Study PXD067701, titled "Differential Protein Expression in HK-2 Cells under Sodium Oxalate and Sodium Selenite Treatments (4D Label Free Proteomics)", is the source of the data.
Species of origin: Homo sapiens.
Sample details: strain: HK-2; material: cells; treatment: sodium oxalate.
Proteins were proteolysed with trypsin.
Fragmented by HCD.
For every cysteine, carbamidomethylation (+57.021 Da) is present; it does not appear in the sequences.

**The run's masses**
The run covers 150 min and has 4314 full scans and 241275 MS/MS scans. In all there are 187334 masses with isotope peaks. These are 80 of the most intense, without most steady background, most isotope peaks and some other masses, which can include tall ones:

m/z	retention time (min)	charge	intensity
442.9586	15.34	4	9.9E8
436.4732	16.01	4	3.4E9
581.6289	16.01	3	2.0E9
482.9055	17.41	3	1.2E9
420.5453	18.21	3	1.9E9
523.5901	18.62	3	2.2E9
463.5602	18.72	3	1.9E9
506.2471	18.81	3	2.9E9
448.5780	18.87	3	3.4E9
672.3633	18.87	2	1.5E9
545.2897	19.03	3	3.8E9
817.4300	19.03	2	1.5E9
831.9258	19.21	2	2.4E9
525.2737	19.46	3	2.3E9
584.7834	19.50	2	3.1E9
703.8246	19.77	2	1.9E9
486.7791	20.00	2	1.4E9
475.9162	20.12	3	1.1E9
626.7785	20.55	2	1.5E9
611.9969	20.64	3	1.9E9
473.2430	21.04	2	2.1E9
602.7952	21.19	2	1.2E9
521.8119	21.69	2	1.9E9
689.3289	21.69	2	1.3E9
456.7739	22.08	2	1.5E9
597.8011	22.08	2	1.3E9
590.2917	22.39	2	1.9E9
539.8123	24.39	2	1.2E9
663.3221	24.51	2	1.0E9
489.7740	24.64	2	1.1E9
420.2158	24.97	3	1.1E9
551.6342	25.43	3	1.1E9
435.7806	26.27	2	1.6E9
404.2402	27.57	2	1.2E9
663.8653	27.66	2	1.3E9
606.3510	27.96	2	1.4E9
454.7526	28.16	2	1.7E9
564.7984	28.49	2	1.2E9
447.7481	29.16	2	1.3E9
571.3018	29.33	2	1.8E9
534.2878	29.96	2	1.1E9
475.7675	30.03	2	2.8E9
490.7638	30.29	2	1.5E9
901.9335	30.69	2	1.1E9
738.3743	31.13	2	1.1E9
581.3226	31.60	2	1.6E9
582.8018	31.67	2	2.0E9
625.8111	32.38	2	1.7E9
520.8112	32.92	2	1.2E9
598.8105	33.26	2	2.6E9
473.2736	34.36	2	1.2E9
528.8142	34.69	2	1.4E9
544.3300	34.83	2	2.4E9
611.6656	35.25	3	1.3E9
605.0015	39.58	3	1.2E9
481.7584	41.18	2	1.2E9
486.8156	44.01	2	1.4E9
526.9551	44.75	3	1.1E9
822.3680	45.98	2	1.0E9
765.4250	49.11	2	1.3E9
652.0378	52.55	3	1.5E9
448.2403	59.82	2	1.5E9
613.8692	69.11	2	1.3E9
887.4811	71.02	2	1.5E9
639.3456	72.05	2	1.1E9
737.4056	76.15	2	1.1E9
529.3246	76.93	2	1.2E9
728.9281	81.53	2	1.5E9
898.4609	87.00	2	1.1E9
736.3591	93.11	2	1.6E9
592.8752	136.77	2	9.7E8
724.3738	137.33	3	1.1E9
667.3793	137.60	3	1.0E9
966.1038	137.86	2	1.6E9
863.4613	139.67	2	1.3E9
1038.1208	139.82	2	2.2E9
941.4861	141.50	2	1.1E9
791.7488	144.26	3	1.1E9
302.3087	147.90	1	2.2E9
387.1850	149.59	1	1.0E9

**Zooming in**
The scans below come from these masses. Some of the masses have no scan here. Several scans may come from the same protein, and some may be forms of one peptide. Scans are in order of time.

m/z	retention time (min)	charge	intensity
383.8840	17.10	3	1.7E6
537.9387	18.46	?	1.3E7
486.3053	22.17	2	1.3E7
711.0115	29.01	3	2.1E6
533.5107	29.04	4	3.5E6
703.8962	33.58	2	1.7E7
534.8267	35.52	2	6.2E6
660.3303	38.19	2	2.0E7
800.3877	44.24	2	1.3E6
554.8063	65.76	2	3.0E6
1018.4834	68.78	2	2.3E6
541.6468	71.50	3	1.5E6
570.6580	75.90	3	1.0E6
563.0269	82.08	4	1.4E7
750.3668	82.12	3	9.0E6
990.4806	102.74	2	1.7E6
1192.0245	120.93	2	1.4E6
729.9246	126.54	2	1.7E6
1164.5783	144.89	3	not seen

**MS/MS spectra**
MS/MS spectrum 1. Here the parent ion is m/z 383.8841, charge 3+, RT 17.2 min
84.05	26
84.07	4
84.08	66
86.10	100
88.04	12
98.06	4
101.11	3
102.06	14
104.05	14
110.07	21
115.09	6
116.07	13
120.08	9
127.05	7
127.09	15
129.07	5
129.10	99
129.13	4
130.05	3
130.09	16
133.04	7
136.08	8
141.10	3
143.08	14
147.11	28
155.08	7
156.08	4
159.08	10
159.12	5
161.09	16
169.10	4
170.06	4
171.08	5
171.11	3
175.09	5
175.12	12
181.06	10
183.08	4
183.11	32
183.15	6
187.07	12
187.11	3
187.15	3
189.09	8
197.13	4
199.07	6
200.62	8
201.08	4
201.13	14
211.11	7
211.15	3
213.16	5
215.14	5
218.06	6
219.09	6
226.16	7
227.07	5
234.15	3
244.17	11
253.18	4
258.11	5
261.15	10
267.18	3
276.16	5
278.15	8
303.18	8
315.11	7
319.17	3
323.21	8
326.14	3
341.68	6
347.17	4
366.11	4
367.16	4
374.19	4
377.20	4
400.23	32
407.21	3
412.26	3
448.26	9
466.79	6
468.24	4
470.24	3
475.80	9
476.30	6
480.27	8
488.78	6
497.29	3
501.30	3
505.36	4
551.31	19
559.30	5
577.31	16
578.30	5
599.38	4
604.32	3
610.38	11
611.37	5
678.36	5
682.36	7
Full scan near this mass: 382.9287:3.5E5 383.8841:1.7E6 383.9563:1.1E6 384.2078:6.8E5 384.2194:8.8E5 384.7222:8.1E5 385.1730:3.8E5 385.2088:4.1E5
Annotation:
- 86.10: immonium L/I
- 84.08: immonium K-NH3
- 400.23: y4+
- 175.12: y1+
- 610.38: y6+
- 200.62: y4++
- 303.18: y3+
- 133.04: a1+
- 315.11: b3+
- 466.79: y9++
- 218.06: b2+
- 319.17: b6++
- 101.11: immonium K
ID: CGPPKPLPAGR
Match confidence: 55%

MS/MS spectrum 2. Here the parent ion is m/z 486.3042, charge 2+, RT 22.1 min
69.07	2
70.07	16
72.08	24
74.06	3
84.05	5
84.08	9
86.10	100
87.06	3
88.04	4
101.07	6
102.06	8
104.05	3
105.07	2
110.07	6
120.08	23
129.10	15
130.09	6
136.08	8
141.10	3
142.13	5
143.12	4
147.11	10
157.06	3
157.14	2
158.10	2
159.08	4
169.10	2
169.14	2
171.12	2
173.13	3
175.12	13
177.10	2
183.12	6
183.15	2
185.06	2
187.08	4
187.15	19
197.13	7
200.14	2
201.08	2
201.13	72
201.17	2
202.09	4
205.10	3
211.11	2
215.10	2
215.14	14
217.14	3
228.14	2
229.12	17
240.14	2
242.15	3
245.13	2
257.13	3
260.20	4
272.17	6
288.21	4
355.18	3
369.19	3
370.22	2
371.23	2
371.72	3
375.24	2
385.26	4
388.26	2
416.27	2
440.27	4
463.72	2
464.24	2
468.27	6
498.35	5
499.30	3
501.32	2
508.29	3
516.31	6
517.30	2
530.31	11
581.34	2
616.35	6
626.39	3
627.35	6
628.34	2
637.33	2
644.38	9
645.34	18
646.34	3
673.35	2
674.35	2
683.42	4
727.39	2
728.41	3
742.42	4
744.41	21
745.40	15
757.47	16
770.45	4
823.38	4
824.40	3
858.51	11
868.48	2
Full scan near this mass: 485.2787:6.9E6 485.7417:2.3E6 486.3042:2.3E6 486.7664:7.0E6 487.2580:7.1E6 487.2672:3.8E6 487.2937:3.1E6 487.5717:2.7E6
Annotation:
- 86.10: immonium L/I
- 187.15: a2+
- 757.47: y6+
- 129.10: y1-H2O+
- 215.14: b2+
- 858.51: y7+
- 147.11: y1+
- 644.38: y5+
- 84.08: immonium K-NH3
- 197.13: b2-H2O+
- 130.09: y1-NH3+
- 516.31: y4+
- 627.35: y5-NH3+
- 101.07: immonium Q
- 84.05: immonium Q-NH3
- 260.20: y2+
- 499.30: y4-NH3+
- 74.06: immonium T
- 388.26: y3+
- 371.23: y3-NH3+
ID: ITLQQQLK
Match confidence: 99%

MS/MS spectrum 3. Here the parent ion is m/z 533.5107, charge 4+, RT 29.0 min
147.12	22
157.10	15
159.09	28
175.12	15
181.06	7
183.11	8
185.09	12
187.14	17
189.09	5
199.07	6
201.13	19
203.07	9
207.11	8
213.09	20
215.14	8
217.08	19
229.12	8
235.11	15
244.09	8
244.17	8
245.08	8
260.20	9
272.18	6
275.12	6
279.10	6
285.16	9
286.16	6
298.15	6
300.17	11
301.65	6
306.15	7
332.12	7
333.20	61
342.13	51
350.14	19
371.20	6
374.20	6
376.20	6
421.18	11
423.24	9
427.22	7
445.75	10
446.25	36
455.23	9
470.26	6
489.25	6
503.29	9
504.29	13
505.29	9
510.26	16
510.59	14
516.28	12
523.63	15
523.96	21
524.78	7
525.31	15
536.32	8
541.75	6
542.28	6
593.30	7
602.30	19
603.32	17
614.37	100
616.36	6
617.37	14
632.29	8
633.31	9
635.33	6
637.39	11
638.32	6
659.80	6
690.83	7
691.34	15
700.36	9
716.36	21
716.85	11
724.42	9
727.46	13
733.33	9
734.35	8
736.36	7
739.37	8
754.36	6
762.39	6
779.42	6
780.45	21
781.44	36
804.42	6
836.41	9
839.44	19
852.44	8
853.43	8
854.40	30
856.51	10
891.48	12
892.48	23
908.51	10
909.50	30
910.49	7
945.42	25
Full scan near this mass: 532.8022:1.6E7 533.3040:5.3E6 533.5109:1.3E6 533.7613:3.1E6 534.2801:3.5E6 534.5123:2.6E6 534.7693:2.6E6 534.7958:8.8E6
Annotation:
- 945.42: y8+
- 716.36: y12++
- 602.30: y5+
- 217.08: a2+
- 175.12: y1+
- 691.34: b12-NH3++
- 733.33: y6+
- 633.31: b11-H2O++
- 245.08: b2+
- 690.83: b12-H2O++
- 376.20: y3+
- 301.65: y5++
- 659.80: y11++
- 541.75: y9++
ID: DEQDVLLVHHPDMPENSR
Match confidence: 90%

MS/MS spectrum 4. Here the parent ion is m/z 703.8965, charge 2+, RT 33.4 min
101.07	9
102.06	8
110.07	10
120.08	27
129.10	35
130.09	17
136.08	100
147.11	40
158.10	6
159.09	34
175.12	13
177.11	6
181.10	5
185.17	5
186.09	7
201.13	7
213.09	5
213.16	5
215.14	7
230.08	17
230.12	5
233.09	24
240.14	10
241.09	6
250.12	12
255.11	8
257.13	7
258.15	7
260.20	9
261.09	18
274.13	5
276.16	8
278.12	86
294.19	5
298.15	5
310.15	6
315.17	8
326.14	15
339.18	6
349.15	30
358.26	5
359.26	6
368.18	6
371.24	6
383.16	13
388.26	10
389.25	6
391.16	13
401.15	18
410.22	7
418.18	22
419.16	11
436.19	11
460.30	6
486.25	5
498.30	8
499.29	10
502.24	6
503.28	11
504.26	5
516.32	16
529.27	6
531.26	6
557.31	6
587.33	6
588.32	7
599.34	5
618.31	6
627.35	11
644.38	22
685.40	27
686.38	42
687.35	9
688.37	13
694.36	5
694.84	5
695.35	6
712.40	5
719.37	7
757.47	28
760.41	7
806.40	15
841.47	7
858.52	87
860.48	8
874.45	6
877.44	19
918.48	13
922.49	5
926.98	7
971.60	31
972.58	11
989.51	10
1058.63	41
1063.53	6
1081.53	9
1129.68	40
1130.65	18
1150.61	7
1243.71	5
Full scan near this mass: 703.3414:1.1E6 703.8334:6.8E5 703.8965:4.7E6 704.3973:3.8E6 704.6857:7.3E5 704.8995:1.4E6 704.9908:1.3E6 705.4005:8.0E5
Against scan 2, the neutral mass is about 435.18 Da heavier. Shared peaks include that scan's y1+, y2+, y3+, y4+, y5+, y6+ and y7+.
Annotation:
- 136.08: immonium Y
- 858.52: y7+
- 278.12: b2+
- 1058.63: y9+
- 1129.68: y10+
- 147.11: y1+
- 129.10: y1-H2O+
- 971.60: y8+
- 349.15: b3+
- 757.47: y6+
- 418.18: b4-H2O+
- 644.38: y5+
- 261.09: b2-NH3+
- 130.09: y1-NH3+
- 516.32: y4+
- 250.12: a2+
- 436.19: b4+
- 627.35: y5-NH3+
- 419.16: b4-NH3+
- 499.29: y4-NH3+
- 388.26: y3+
- 260.20: y2+
- 101.07: immonium Q
- 186.09: internal NA
- 201.13: internal SI
- 215.14: internal IT
- 257.13: internal QQ
- 531.26: b5-H2O+
- 874.45: b8-NH3+
- 371.24: y3-NH3+
- 158.10: internal NA-CO
- 1243.71: y11+
ID: YNASITLQQQLK
Match confidence: 99%

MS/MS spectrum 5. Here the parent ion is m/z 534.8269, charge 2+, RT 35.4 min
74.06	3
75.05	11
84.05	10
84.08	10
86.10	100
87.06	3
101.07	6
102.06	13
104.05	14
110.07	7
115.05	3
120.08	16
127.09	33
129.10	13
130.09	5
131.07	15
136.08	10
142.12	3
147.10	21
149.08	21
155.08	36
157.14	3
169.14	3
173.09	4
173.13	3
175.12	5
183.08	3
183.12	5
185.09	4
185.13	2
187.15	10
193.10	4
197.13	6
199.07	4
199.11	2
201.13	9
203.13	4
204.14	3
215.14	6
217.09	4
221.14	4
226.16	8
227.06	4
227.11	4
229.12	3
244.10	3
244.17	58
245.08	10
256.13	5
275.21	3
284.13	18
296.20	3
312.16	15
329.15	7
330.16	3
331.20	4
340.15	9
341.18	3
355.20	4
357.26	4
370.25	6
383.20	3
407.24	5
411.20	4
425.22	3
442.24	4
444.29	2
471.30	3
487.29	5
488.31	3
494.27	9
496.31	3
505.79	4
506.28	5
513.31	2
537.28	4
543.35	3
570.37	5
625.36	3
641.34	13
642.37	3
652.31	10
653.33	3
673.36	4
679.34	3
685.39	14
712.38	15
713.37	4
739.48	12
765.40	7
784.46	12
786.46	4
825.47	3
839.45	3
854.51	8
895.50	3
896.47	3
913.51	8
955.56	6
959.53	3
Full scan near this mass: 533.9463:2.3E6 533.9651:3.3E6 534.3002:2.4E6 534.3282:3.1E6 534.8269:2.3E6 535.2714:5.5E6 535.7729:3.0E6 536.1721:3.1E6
Annotation:
- 86.10: immonium L/I
- 244.17: y2+
- 312.16: b3-H2O+
- 129.10: y1-H2O+
- 739.48: y7+
- 187.15: a2+
- 84.08: immonium K-NH3
- 854.51: y8+
- 955.56: y9+
- 215.14: b2+
- 197.13: b2-H2O+
- 370.25: y7++
- 130.09: y1-NH3+
- 331.20: y3+
- 543.35: y5+
- 330.16: b3+
- 74.06: immonium T
- 825.47: b8+
- 625.36: b6+
- 444.29: y4+
ID: ITDPVVLSPK
Match confidence: 99%

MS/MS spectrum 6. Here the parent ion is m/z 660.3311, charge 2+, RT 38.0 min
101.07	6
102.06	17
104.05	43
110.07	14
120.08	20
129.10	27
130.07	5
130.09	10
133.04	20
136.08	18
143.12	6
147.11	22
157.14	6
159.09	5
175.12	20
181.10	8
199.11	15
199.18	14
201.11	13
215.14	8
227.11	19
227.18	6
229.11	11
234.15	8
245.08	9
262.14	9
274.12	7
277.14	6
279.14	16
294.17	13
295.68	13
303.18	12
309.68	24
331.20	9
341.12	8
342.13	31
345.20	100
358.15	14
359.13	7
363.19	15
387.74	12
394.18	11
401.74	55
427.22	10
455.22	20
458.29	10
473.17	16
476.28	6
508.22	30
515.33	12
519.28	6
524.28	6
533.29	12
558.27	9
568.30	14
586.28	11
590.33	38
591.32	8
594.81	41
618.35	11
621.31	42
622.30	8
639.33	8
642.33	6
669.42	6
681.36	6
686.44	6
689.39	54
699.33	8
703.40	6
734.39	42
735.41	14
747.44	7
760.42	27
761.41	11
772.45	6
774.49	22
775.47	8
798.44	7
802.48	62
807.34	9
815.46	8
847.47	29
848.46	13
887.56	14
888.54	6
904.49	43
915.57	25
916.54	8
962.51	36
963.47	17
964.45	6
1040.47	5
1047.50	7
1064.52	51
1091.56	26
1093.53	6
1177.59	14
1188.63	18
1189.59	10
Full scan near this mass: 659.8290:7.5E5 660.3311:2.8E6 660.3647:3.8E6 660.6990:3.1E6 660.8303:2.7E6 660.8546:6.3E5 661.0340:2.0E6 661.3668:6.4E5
Annotation:
- 104.05: immonium M
- 734.39: y6+
- 621.31: y5+
- 594.81: y10++
- 962.51: y8+
- 508.22: y4+
- 847.47: y7+
- 129.10: y1-H2O+
- 1091.56: y9+
- 147.11: y1+
- 133.04: immonium C(cam)
- 102.06: immonium E
- 473.17: b4+
- 568.30: internal PEDII
- 358.15: b3+
- 201.11: a2+
- 394.18: y3+
- 586.28: y10-NH3++
- 229.11: b2+
- 130.09: y1-NH3+
- 699.33: b6+
- 234.15: y2+
ID: MPEDIIINCSK
Match confidence: 99%

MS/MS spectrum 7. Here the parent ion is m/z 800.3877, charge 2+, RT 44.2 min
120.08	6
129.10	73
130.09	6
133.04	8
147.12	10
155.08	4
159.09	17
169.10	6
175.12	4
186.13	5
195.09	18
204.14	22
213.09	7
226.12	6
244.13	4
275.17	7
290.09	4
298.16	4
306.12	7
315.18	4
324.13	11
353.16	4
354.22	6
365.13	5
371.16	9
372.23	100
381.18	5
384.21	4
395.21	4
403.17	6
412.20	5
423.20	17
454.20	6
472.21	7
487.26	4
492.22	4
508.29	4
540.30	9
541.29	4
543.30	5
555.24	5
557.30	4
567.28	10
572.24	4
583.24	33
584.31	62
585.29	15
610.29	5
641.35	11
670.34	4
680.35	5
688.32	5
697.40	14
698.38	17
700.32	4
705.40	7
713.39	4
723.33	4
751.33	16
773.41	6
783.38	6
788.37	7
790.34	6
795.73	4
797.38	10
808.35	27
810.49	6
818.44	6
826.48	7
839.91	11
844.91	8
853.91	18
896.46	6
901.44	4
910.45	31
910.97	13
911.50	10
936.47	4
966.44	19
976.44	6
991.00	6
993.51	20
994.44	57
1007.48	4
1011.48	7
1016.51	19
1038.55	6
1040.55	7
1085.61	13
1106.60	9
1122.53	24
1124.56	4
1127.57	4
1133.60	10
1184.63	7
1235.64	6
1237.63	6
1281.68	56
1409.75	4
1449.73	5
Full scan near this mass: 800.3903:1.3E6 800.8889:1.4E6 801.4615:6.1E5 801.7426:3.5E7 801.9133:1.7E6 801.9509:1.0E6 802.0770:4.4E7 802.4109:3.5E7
Annotation:
- 129.10: y1-H2O+
- 993.51: y9+
- 147.12: y1+
- 1106.60: y10+
- 133.04: immonium C(cam)
- 120.08: immonium F
- 130.09: y1-NH3+
- 1235.64: y11+
- 365.13: b3+
- 508.29: y4+
- 936.47: y8+
ID: FGCELGAQTQFDVK
Match confidence: 75%

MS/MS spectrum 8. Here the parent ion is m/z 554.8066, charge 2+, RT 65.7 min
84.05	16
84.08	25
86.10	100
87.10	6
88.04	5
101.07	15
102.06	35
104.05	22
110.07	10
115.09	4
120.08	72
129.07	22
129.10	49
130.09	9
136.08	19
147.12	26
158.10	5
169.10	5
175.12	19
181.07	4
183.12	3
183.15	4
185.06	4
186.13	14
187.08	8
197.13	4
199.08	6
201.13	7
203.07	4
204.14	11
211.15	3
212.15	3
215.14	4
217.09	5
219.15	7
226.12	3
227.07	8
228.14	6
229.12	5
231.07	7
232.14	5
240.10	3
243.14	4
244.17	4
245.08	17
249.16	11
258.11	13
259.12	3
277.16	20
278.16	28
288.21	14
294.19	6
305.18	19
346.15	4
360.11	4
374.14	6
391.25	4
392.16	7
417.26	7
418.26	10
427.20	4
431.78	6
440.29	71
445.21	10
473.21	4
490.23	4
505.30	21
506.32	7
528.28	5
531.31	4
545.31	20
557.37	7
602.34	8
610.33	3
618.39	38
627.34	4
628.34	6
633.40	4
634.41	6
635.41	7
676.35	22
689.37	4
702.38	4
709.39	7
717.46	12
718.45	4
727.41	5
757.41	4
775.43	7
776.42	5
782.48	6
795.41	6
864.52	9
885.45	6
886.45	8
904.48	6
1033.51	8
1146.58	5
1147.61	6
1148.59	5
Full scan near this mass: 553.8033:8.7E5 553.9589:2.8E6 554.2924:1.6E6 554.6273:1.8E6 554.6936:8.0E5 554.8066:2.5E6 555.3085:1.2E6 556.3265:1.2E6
Annotation:
- 86.10: immonium L/I
- 120.08: immonium F
- 129.10: y1-H2O+
- 618.39: y6+
- 102.06: a1+
- 147.12: y1+
- 84.08: immonium K-NH3
- 505.30: y5+
- 305.18: y3+
- 245.08: b2+
- 84.05: immonium E-H2O
- 186.13: y2-H2O+
- 717.46: y7+
- 204.14: y2+
- 418.26: y4+
- 130.09: y1-NH3+
- 864.52: y8+
- 227.07: b2-H2O+
- 392.16: b3+
- 374.14: b3-H2O+
- 87.10: immonium L/I iso1
- 217.09: a2+
- 88.04: immonium D
- 473.21: b4-H2O+
ID: EDFVLSITGK
Match confidence: 80%
Runners-up: EDFVLTVTGK (confidence 20%)

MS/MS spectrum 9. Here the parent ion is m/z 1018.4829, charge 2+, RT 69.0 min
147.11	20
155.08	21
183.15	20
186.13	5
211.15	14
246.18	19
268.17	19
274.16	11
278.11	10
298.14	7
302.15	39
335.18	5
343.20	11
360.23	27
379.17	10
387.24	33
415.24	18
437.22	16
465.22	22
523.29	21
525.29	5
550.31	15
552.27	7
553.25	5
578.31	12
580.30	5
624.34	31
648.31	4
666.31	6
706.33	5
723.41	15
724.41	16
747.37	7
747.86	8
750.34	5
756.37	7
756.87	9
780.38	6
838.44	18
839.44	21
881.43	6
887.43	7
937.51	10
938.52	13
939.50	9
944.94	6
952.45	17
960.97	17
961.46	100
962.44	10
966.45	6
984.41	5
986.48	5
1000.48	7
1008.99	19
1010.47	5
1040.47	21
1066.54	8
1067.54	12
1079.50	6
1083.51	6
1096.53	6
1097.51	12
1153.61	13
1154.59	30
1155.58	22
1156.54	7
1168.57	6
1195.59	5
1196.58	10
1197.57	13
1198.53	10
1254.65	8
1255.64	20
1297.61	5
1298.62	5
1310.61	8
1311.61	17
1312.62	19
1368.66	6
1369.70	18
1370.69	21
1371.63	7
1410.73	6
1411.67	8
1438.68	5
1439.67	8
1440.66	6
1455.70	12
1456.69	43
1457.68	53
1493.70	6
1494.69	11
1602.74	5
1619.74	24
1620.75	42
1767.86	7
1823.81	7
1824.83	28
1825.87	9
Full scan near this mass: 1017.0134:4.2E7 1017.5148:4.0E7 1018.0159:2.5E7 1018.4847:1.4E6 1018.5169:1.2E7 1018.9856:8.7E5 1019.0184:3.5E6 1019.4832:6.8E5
Annotation:
- 1457.68: y12-NH3+ iso1
- 1456.69: y12-NH3+
- 624.34: y5+
- 360.23: y3+
- 523.29: y4+
- 147.11: y1+
- 246.18: y2+
- 960.97: y15++
- 952.45: y15-NH3++
- 1455.70: y12-H2O+
- 343.20: y3-NH3+
- 278.11: b2+
ID: NYFHYNQSYPPTYNVK via the M+1 peak
Match confidence: 65%
Runners-up: NYFHYN[Deamidated]QSYPPTYNVK (confidence 10%); N[Deamidated]YFHYNQSYPPTYNVK (confidence 5%); NYFHYNQ[Deamidated]SYPPTYNVK (confidence 5%)

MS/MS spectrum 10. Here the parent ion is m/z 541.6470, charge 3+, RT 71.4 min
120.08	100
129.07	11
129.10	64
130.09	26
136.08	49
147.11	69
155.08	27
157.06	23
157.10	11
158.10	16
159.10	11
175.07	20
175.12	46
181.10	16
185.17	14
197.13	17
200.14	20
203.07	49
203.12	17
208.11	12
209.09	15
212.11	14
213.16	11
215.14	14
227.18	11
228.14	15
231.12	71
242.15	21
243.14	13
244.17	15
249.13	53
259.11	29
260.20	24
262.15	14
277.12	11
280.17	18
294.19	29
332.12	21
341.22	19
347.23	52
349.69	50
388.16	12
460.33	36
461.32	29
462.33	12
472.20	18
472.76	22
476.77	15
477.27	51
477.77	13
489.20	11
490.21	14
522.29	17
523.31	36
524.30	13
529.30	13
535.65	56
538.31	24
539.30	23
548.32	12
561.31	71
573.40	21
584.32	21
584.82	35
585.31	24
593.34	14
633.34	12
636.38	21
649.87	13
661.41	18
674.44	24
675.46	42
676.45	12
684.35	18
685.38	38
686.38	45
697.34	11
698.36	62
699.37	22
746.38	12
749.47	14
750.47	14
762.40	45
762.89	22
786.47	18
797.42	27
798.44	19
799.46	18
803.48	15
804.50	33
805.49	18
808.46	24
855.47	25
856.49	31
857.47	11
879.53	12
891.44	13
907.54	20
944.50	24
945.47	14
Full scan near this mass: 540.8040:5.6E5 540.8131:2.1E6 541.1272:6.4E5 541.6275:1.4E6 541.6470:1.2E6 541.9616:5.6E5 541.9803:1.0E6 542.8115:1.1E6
Annotation:
- 120.08: immonium F
- 561.31: y5+
- 698.36: y6+
- 535.65: parent-H2O+++
- 349.69: y6++
- 175.12: y1+
- 523.31: b9-NH3++
- 584.82: y10-NH3++
- 797.42: y7+
- 808.46: b7-H2O+
- 944.50: y8+
- 472.76: y8++
- 584.32: y10-H2O++
- 907.54: b8-H2O+
- 341.22: internal VLQ
- 661.41: b6-H2O+
- 209.09: b2-NH3+
- 593.34: y10++
- 649.87: y11++
- 529.30: y9++
- 548.32: b5-H2O+
- 208.11: b2-H2O+
ID: QPVLQIFVHGESLR
Match confidence: 99%

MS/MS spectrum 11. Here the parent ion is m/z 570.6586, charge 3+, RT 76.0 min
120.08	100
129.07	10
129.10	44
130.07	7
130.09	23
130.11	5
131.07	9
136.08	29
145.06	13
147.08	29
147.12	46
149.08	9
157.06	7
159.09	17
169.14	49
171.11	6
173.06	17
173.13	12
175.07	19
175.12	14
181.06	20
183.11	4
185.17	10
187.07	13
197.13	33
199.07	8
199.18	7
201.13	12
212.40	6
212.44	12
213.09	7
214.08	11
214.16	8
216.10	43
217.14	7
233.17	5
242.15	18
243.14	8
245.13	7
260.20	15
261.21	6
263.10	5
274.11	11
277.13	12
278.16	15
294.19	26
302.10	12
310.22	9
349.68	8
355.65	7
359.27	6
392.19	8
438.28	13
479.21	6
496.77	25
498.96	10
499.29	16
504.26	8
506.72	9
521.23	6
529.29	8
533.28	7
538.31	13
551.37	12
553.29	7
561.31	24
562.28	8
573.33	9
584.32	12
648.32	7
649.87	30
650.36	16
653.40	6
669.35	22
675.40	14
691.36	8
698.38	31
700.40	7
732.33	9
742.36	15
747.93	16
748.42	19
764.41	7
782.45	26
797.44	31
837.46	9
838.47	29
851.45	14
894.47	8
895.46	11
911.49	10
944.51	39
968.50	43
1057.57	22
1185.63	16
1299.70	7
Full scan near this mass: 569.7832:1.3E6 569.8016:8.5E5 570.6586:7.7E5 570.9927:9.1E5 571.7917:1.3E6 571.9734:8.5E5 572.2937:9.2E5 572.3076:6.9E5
Against scan 10, this peptide measures about 87.03 Da heavier. The peaks in common include that scan's y1+, y6++, y8+ and y11++.
Annotation:
- 120.08: immonium F
- 216.10: b2+
- 944.51: y8+
- 649.87: y11++
- 499.29: y13+++ iso1
- 747.93: y13++
- 175.12: y1+
- 438.28: internal QPVL
- 584.32: y10-H2O++
- 274.11: internal GES
- 498.96: y13+++
- 310.22: internal PVL
- 199.07: b2-NH3+
- 349.68: y6++
ID: SQPVLQIFVHGESLR
Match confidence: 99%

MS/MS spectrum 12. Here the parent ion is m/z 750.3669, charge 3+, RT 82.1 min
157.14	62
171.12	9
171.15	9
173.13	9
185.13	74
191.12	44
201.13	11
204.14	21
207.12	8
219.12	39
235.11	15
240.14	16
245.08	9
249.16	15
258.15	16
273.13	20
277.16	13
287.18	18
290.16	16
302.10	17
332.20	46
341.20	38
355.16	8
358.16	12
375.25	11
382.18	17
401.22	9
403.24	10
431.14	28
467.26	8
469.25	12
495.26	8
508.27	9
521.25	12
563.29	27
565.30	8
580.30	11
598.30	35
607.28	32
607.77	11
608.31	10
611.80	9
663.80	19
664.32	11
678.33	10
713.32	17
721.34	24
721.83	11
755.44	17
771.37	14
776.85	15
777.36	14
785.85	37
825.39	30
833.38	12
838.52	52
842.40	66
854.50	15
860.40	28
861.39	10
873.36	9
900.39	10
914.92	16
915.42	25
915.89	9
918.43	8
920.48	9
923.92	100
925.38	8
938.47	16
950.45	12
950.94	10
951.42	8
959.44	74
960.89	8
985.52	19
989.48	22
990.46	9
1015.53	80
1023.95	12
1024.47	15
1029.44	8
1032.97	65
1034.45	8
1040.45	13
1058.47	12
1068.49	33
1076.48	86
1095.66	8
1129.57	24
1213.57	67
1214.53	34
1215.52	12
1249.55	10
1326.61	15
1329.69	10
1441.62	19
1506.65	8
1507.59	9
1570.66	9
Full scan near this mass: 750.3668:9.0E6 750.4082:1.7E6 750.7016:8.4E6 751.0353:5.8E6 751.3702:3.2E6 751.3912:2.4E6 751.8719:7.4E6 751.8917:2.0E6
Annotation:
- 923.92: y15++
- 1076.48: y9+
- 185.13: b2+
- 959.44: y16++
- 842.40: y14++
- 1032.97: y17++
- 157.14: a2+
- 332.20: b3+
- 191.12: internal AF-CO
- 219.12: internal AF
- 341.20: y3+
- 785.85: y13++
- 598.30: y5+
- 1068.49: y18++
- 607.28: y10++
- 860.40: y7+
- 915.42: y15-NH3++
- 721.34: y12++
- 204.14: y2+
- 663.80: y11++
- 1441.62: y12+
- 382.18: internal FAY
- 713.32: y6+
- 914.92: y15-H2O++
- 235.11: internal AY
- 249.16: internal YL-CO
- 1326.61: y11+
- 1024.47: y17-NH3++
- 776.85: y13-H2O++
- 277.16: internal YL
- 833.38: y14-H2O++
- 950.45: y16-H2O++
- 1058.47: y9-H2O+
- 469.25: y4+
- 1023.95: y17-H2O++
- 580.30: y5-H2O+
- 375.25: a4+
- 950.94: y16-NH3++
- 403.24: b4+
- 1570.66: y13+
- 207.12: internal AY-CO
ID: LAFAYLEDLHSEFDEQHGK
Match confidence: 99%

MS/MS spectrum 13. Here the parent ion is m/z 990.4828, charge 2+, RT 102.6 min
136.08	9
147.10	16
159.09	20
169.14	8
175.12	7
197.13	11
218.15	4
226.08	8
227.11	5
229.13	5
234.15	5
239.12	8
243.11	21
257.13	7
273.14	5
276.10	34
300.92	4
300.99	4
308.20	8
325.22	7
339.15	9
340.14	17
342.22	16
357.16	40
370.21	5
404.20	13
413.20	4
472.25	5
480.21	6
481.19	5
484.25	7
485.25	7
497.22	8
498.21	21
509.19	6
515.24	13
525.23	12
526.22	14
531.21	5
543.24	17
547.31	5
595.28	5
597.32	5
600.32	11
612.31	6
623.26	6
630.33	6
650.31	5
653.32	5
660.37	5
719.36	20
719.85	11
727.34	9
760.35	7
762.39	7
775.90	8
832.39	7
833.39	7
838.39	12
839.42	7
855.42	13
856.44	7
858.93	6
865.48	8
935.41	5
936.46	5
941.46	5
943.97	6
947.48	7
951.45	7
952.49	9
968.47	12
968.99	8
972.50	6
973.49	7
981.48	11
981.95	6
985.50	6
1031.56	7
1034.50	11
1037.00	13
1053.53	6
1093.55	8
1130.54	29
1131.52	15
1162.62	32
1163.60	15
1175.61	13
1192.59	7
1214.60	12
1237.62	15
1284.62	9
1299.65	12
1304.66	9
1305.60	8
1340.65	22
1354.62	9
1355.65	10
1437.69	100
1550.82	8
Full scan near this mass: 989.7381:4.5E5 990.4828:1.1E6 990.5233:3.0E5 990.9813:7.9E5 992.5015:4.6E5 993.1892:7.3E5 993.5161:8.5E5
Annotation:
- 1437.69: y12+
- 357.16: b3+
- 276.10: y2+
- 1130.54: y9+
- 1340.65: y11+
- 243.11: b2+
- 719.36: y12++
- 159.09: immonium W
- 543.24: b4+
- 526.22: b4-NH3+
- 404.20: y3+
- 525.23: b4-H2O+
- 600.32: y5+
- 1034.50: b9+
- 981.48: parent-H2O++
- 339.15: b3-H2O+
- 226.08: b2-NH3+
- 833.39: b7-NH3+
- 947.48: b8+
- 485.25: y4-H2O+
- 760.35: y6+
- 325.22: internal PVK
- 981.95: parent-NH3++
- 623.26: b5-NH3+
ID: QNNWPPLPSWCPVKPC
Match confidence: 99%

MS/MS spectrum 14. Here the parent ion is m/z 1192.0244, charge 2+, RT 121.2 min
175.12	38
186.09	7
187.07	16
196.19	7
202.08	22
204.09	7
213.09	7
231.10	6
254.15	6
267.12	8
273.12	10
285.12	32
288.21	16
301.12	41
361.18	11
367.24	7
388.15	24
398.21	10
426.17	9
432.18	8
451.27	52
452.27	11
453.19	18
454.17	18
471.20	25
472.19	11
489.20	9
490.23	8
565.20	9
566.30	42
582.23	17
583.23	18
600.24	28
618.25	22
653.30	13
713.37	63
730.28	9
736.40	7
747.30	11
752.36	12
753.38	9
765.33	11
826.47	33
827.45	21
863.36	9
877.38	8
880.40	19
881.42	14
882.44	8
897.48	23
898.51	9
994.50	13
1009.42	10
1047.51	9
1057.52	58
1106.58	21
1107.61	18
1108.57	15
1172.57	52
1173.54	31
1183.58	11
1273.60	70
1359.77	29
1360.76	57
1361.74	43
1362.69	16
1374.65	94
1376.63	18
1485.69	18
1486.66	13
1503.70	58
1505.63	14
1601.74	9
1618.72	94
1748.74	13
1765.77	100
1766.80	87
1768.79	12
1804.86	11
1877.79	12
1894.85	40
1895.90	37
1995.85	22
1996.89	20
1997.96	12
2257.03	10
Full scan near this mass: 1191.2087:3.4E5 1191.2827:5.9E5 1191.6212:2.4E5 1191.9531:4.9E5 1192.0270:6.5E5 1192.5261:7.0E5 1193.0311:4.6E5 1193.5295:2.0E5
Annotation: none made
ID: unknown

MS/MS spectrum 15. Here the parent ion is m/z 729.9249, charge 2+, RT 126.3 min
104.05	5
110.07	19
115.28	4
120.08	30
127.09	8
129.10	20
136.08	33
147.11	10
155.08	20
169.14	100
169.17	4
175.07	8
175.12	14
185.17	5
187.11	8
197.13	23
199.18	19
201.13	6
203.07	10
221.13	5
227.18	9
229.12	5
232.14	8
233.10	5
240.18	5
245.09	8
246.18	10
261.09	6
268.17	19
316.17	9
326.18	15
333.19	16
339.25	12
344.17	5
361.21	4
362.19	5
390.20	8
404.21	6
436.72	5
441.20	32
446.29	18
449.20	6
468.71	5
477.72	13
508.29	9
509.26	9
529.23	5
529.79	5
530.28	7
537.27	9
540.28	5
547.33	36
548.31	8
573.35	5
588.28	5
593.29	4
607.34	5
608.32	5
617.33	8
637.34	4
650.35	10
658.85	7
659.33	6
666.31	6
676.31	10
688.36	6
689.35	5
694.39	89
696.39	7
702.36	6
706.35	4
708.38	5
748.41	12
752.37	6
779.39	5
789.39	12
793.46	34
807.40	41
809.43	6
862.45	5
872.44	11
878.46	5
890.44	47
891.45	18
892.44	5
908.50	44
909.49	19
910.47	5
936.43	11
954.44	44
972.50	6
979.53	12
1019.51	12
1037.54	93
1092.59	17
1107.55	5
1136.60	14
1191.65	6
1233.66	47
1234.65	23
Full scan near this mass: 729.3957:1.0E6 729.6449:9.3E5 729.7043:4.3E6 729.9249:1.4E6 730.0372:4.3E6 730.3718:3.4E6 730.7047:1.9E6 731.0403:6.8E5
Annotation:
- 120.08: immonium F
- 129.10: y1-H2O+
- 155.08: b2+
- 268.17: b3+
- 1092.59: y9+
- 979.53: y8+
- 147.11: y1+
- 650.35: y5+
- 537.27: y4+
- 390.20: y3+
- 127.09: a2+
- 1191.65: y10+
- 240.18: a3+
- 878.46: y7+
ID: GPLVLTEVLFNEK
Match confidence: 90%

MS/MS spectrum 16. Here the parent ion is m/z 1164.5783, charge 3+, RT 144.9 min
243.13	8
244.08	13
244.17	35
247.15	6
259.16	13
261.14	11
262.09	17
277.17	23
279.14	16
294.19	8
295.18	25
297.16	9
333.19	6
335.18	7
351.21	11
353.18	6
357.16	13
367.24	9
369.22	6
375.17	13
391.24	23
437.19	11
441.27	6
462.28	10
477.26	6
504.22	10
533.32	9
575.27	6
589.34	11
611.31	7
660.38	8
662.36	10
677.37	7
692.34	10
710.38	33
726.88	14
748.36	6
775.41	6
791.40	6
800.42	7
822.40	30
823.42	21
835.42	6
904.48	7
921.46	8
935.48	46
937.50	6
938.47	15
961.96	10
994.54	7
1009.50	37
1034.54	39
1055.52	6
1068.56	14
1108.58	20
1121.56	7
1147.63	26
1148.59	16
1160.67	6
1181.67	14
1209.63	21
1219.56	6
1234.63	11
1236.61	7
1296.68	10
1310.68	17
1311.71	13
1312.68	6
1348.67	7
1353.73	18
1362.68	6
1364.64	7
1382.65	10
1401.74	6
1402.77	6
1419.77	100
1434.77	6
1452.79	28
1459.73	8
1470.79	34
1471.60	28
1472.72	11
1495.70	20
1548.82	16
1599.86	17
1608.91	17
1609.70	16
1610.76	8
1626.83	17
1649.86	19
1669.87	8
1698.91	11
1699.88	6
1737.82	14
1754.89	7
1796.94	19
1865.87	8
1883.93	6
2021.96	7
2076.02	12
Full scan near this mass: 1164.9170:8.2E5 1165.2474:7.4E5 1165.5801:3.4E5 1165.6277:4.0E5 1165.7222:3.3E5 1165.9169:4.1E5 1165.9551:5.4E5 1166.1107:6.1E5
Annotation:
- 935.48: y8+
- 1034.54: y9+
- 244.17: y2+
- 822.40: y7+
- 1147.63: y10+
- 391.24: y3+
- 1495.70: b13+
- 1310.68: y11+
- 262.09: b2+
- 1626.83: y14+
- 1737.82: b15+
- 357.16: b3-H2O+
- 244.08: b2-H2O+
- 375.17: b3+
- 961.96: b17++
- 662.36: y6+
- 504.22: b4+
- 462.28: y4+
- 533.32: y5+
- 1865.87: b16+
- 2021.96: b18+
- 1754.89: y15+
- 1883.93: y16+
- 1219.56: b11+
- 748.36: b13++
ID: CTLEAGAMTFHYIIEQGVCYLVLCEAAFPK
Match confidence: 99%

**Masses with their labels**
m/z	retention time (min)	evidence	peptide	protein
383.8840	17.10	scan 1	CGPPKPLPAGR (uncertain)	GPC4, if the peptide is right
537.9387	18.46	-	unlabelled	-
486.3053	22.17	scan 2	ITLQQQLK	TOP1
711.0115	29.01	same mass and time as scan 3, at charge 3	DEQDVLLVHHPDMPENSR	ERAL1
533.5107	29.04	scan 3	DEQDVLLVHHPDMPENSR	ERAL1
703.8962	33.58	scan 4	YNASITLQQQLK	TOP1
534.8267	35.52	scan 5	ITDPVVLSPK	IMPDH2
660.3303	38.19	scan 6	MPEDIIINCSK	TOP1
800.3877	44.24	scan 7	FGCELGAQTQFDVK (uncertain)	EIF5, if the peptide is right
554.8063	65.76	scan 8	EDFVLSITGK (uncertain)	NFIC, if the peptide is right
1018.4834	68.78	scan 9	NYFHYNQSYPPTYNVK via the M+1 peak (modification uncertain)	LIPA
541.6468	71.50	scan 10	QPVLQIFVHGESLR	ACSL5
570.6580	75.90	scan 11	SQPVLQIFVHGESLR	ACSL5
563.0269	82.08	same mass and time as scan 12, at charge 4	LAFAYLEDLHSEFDEQHGK	SEC22B
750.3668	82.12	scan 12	LAFAYLEDLHSEFDEQHGK	SEC22B
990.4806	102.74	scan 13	QNNWPPLPSWCPVKPC	SCAMP2
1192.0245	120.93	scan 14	unlabelled	-
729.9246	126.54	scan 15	GPLVLTEVLFNEK	EIF5
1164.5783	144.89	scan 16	CTLEAGAMTFHYIIEQGVCYLVLCEAAFPK	SEC22B

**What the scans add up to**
- Scans 2, 4 and 6: 3 peptides of DNA topoisomerase 1 (TOP1, P11387). These scans cover residues 378-388 and 592-603 of its 765 residues.
- Scans 10 and 11: 2 peptides of Long-chain-fatty-acid--CoA ligase 5 (ACSL5, Q9ULC5). These scans cover residues 565-579 of its 683 residues.
- Scans 12 and 16: 2 peptides of Vesicle-trafficking protein SEC22b (SEC22B, O75396). These scans cover residues 52-81 and 83-101 of its 215 residues.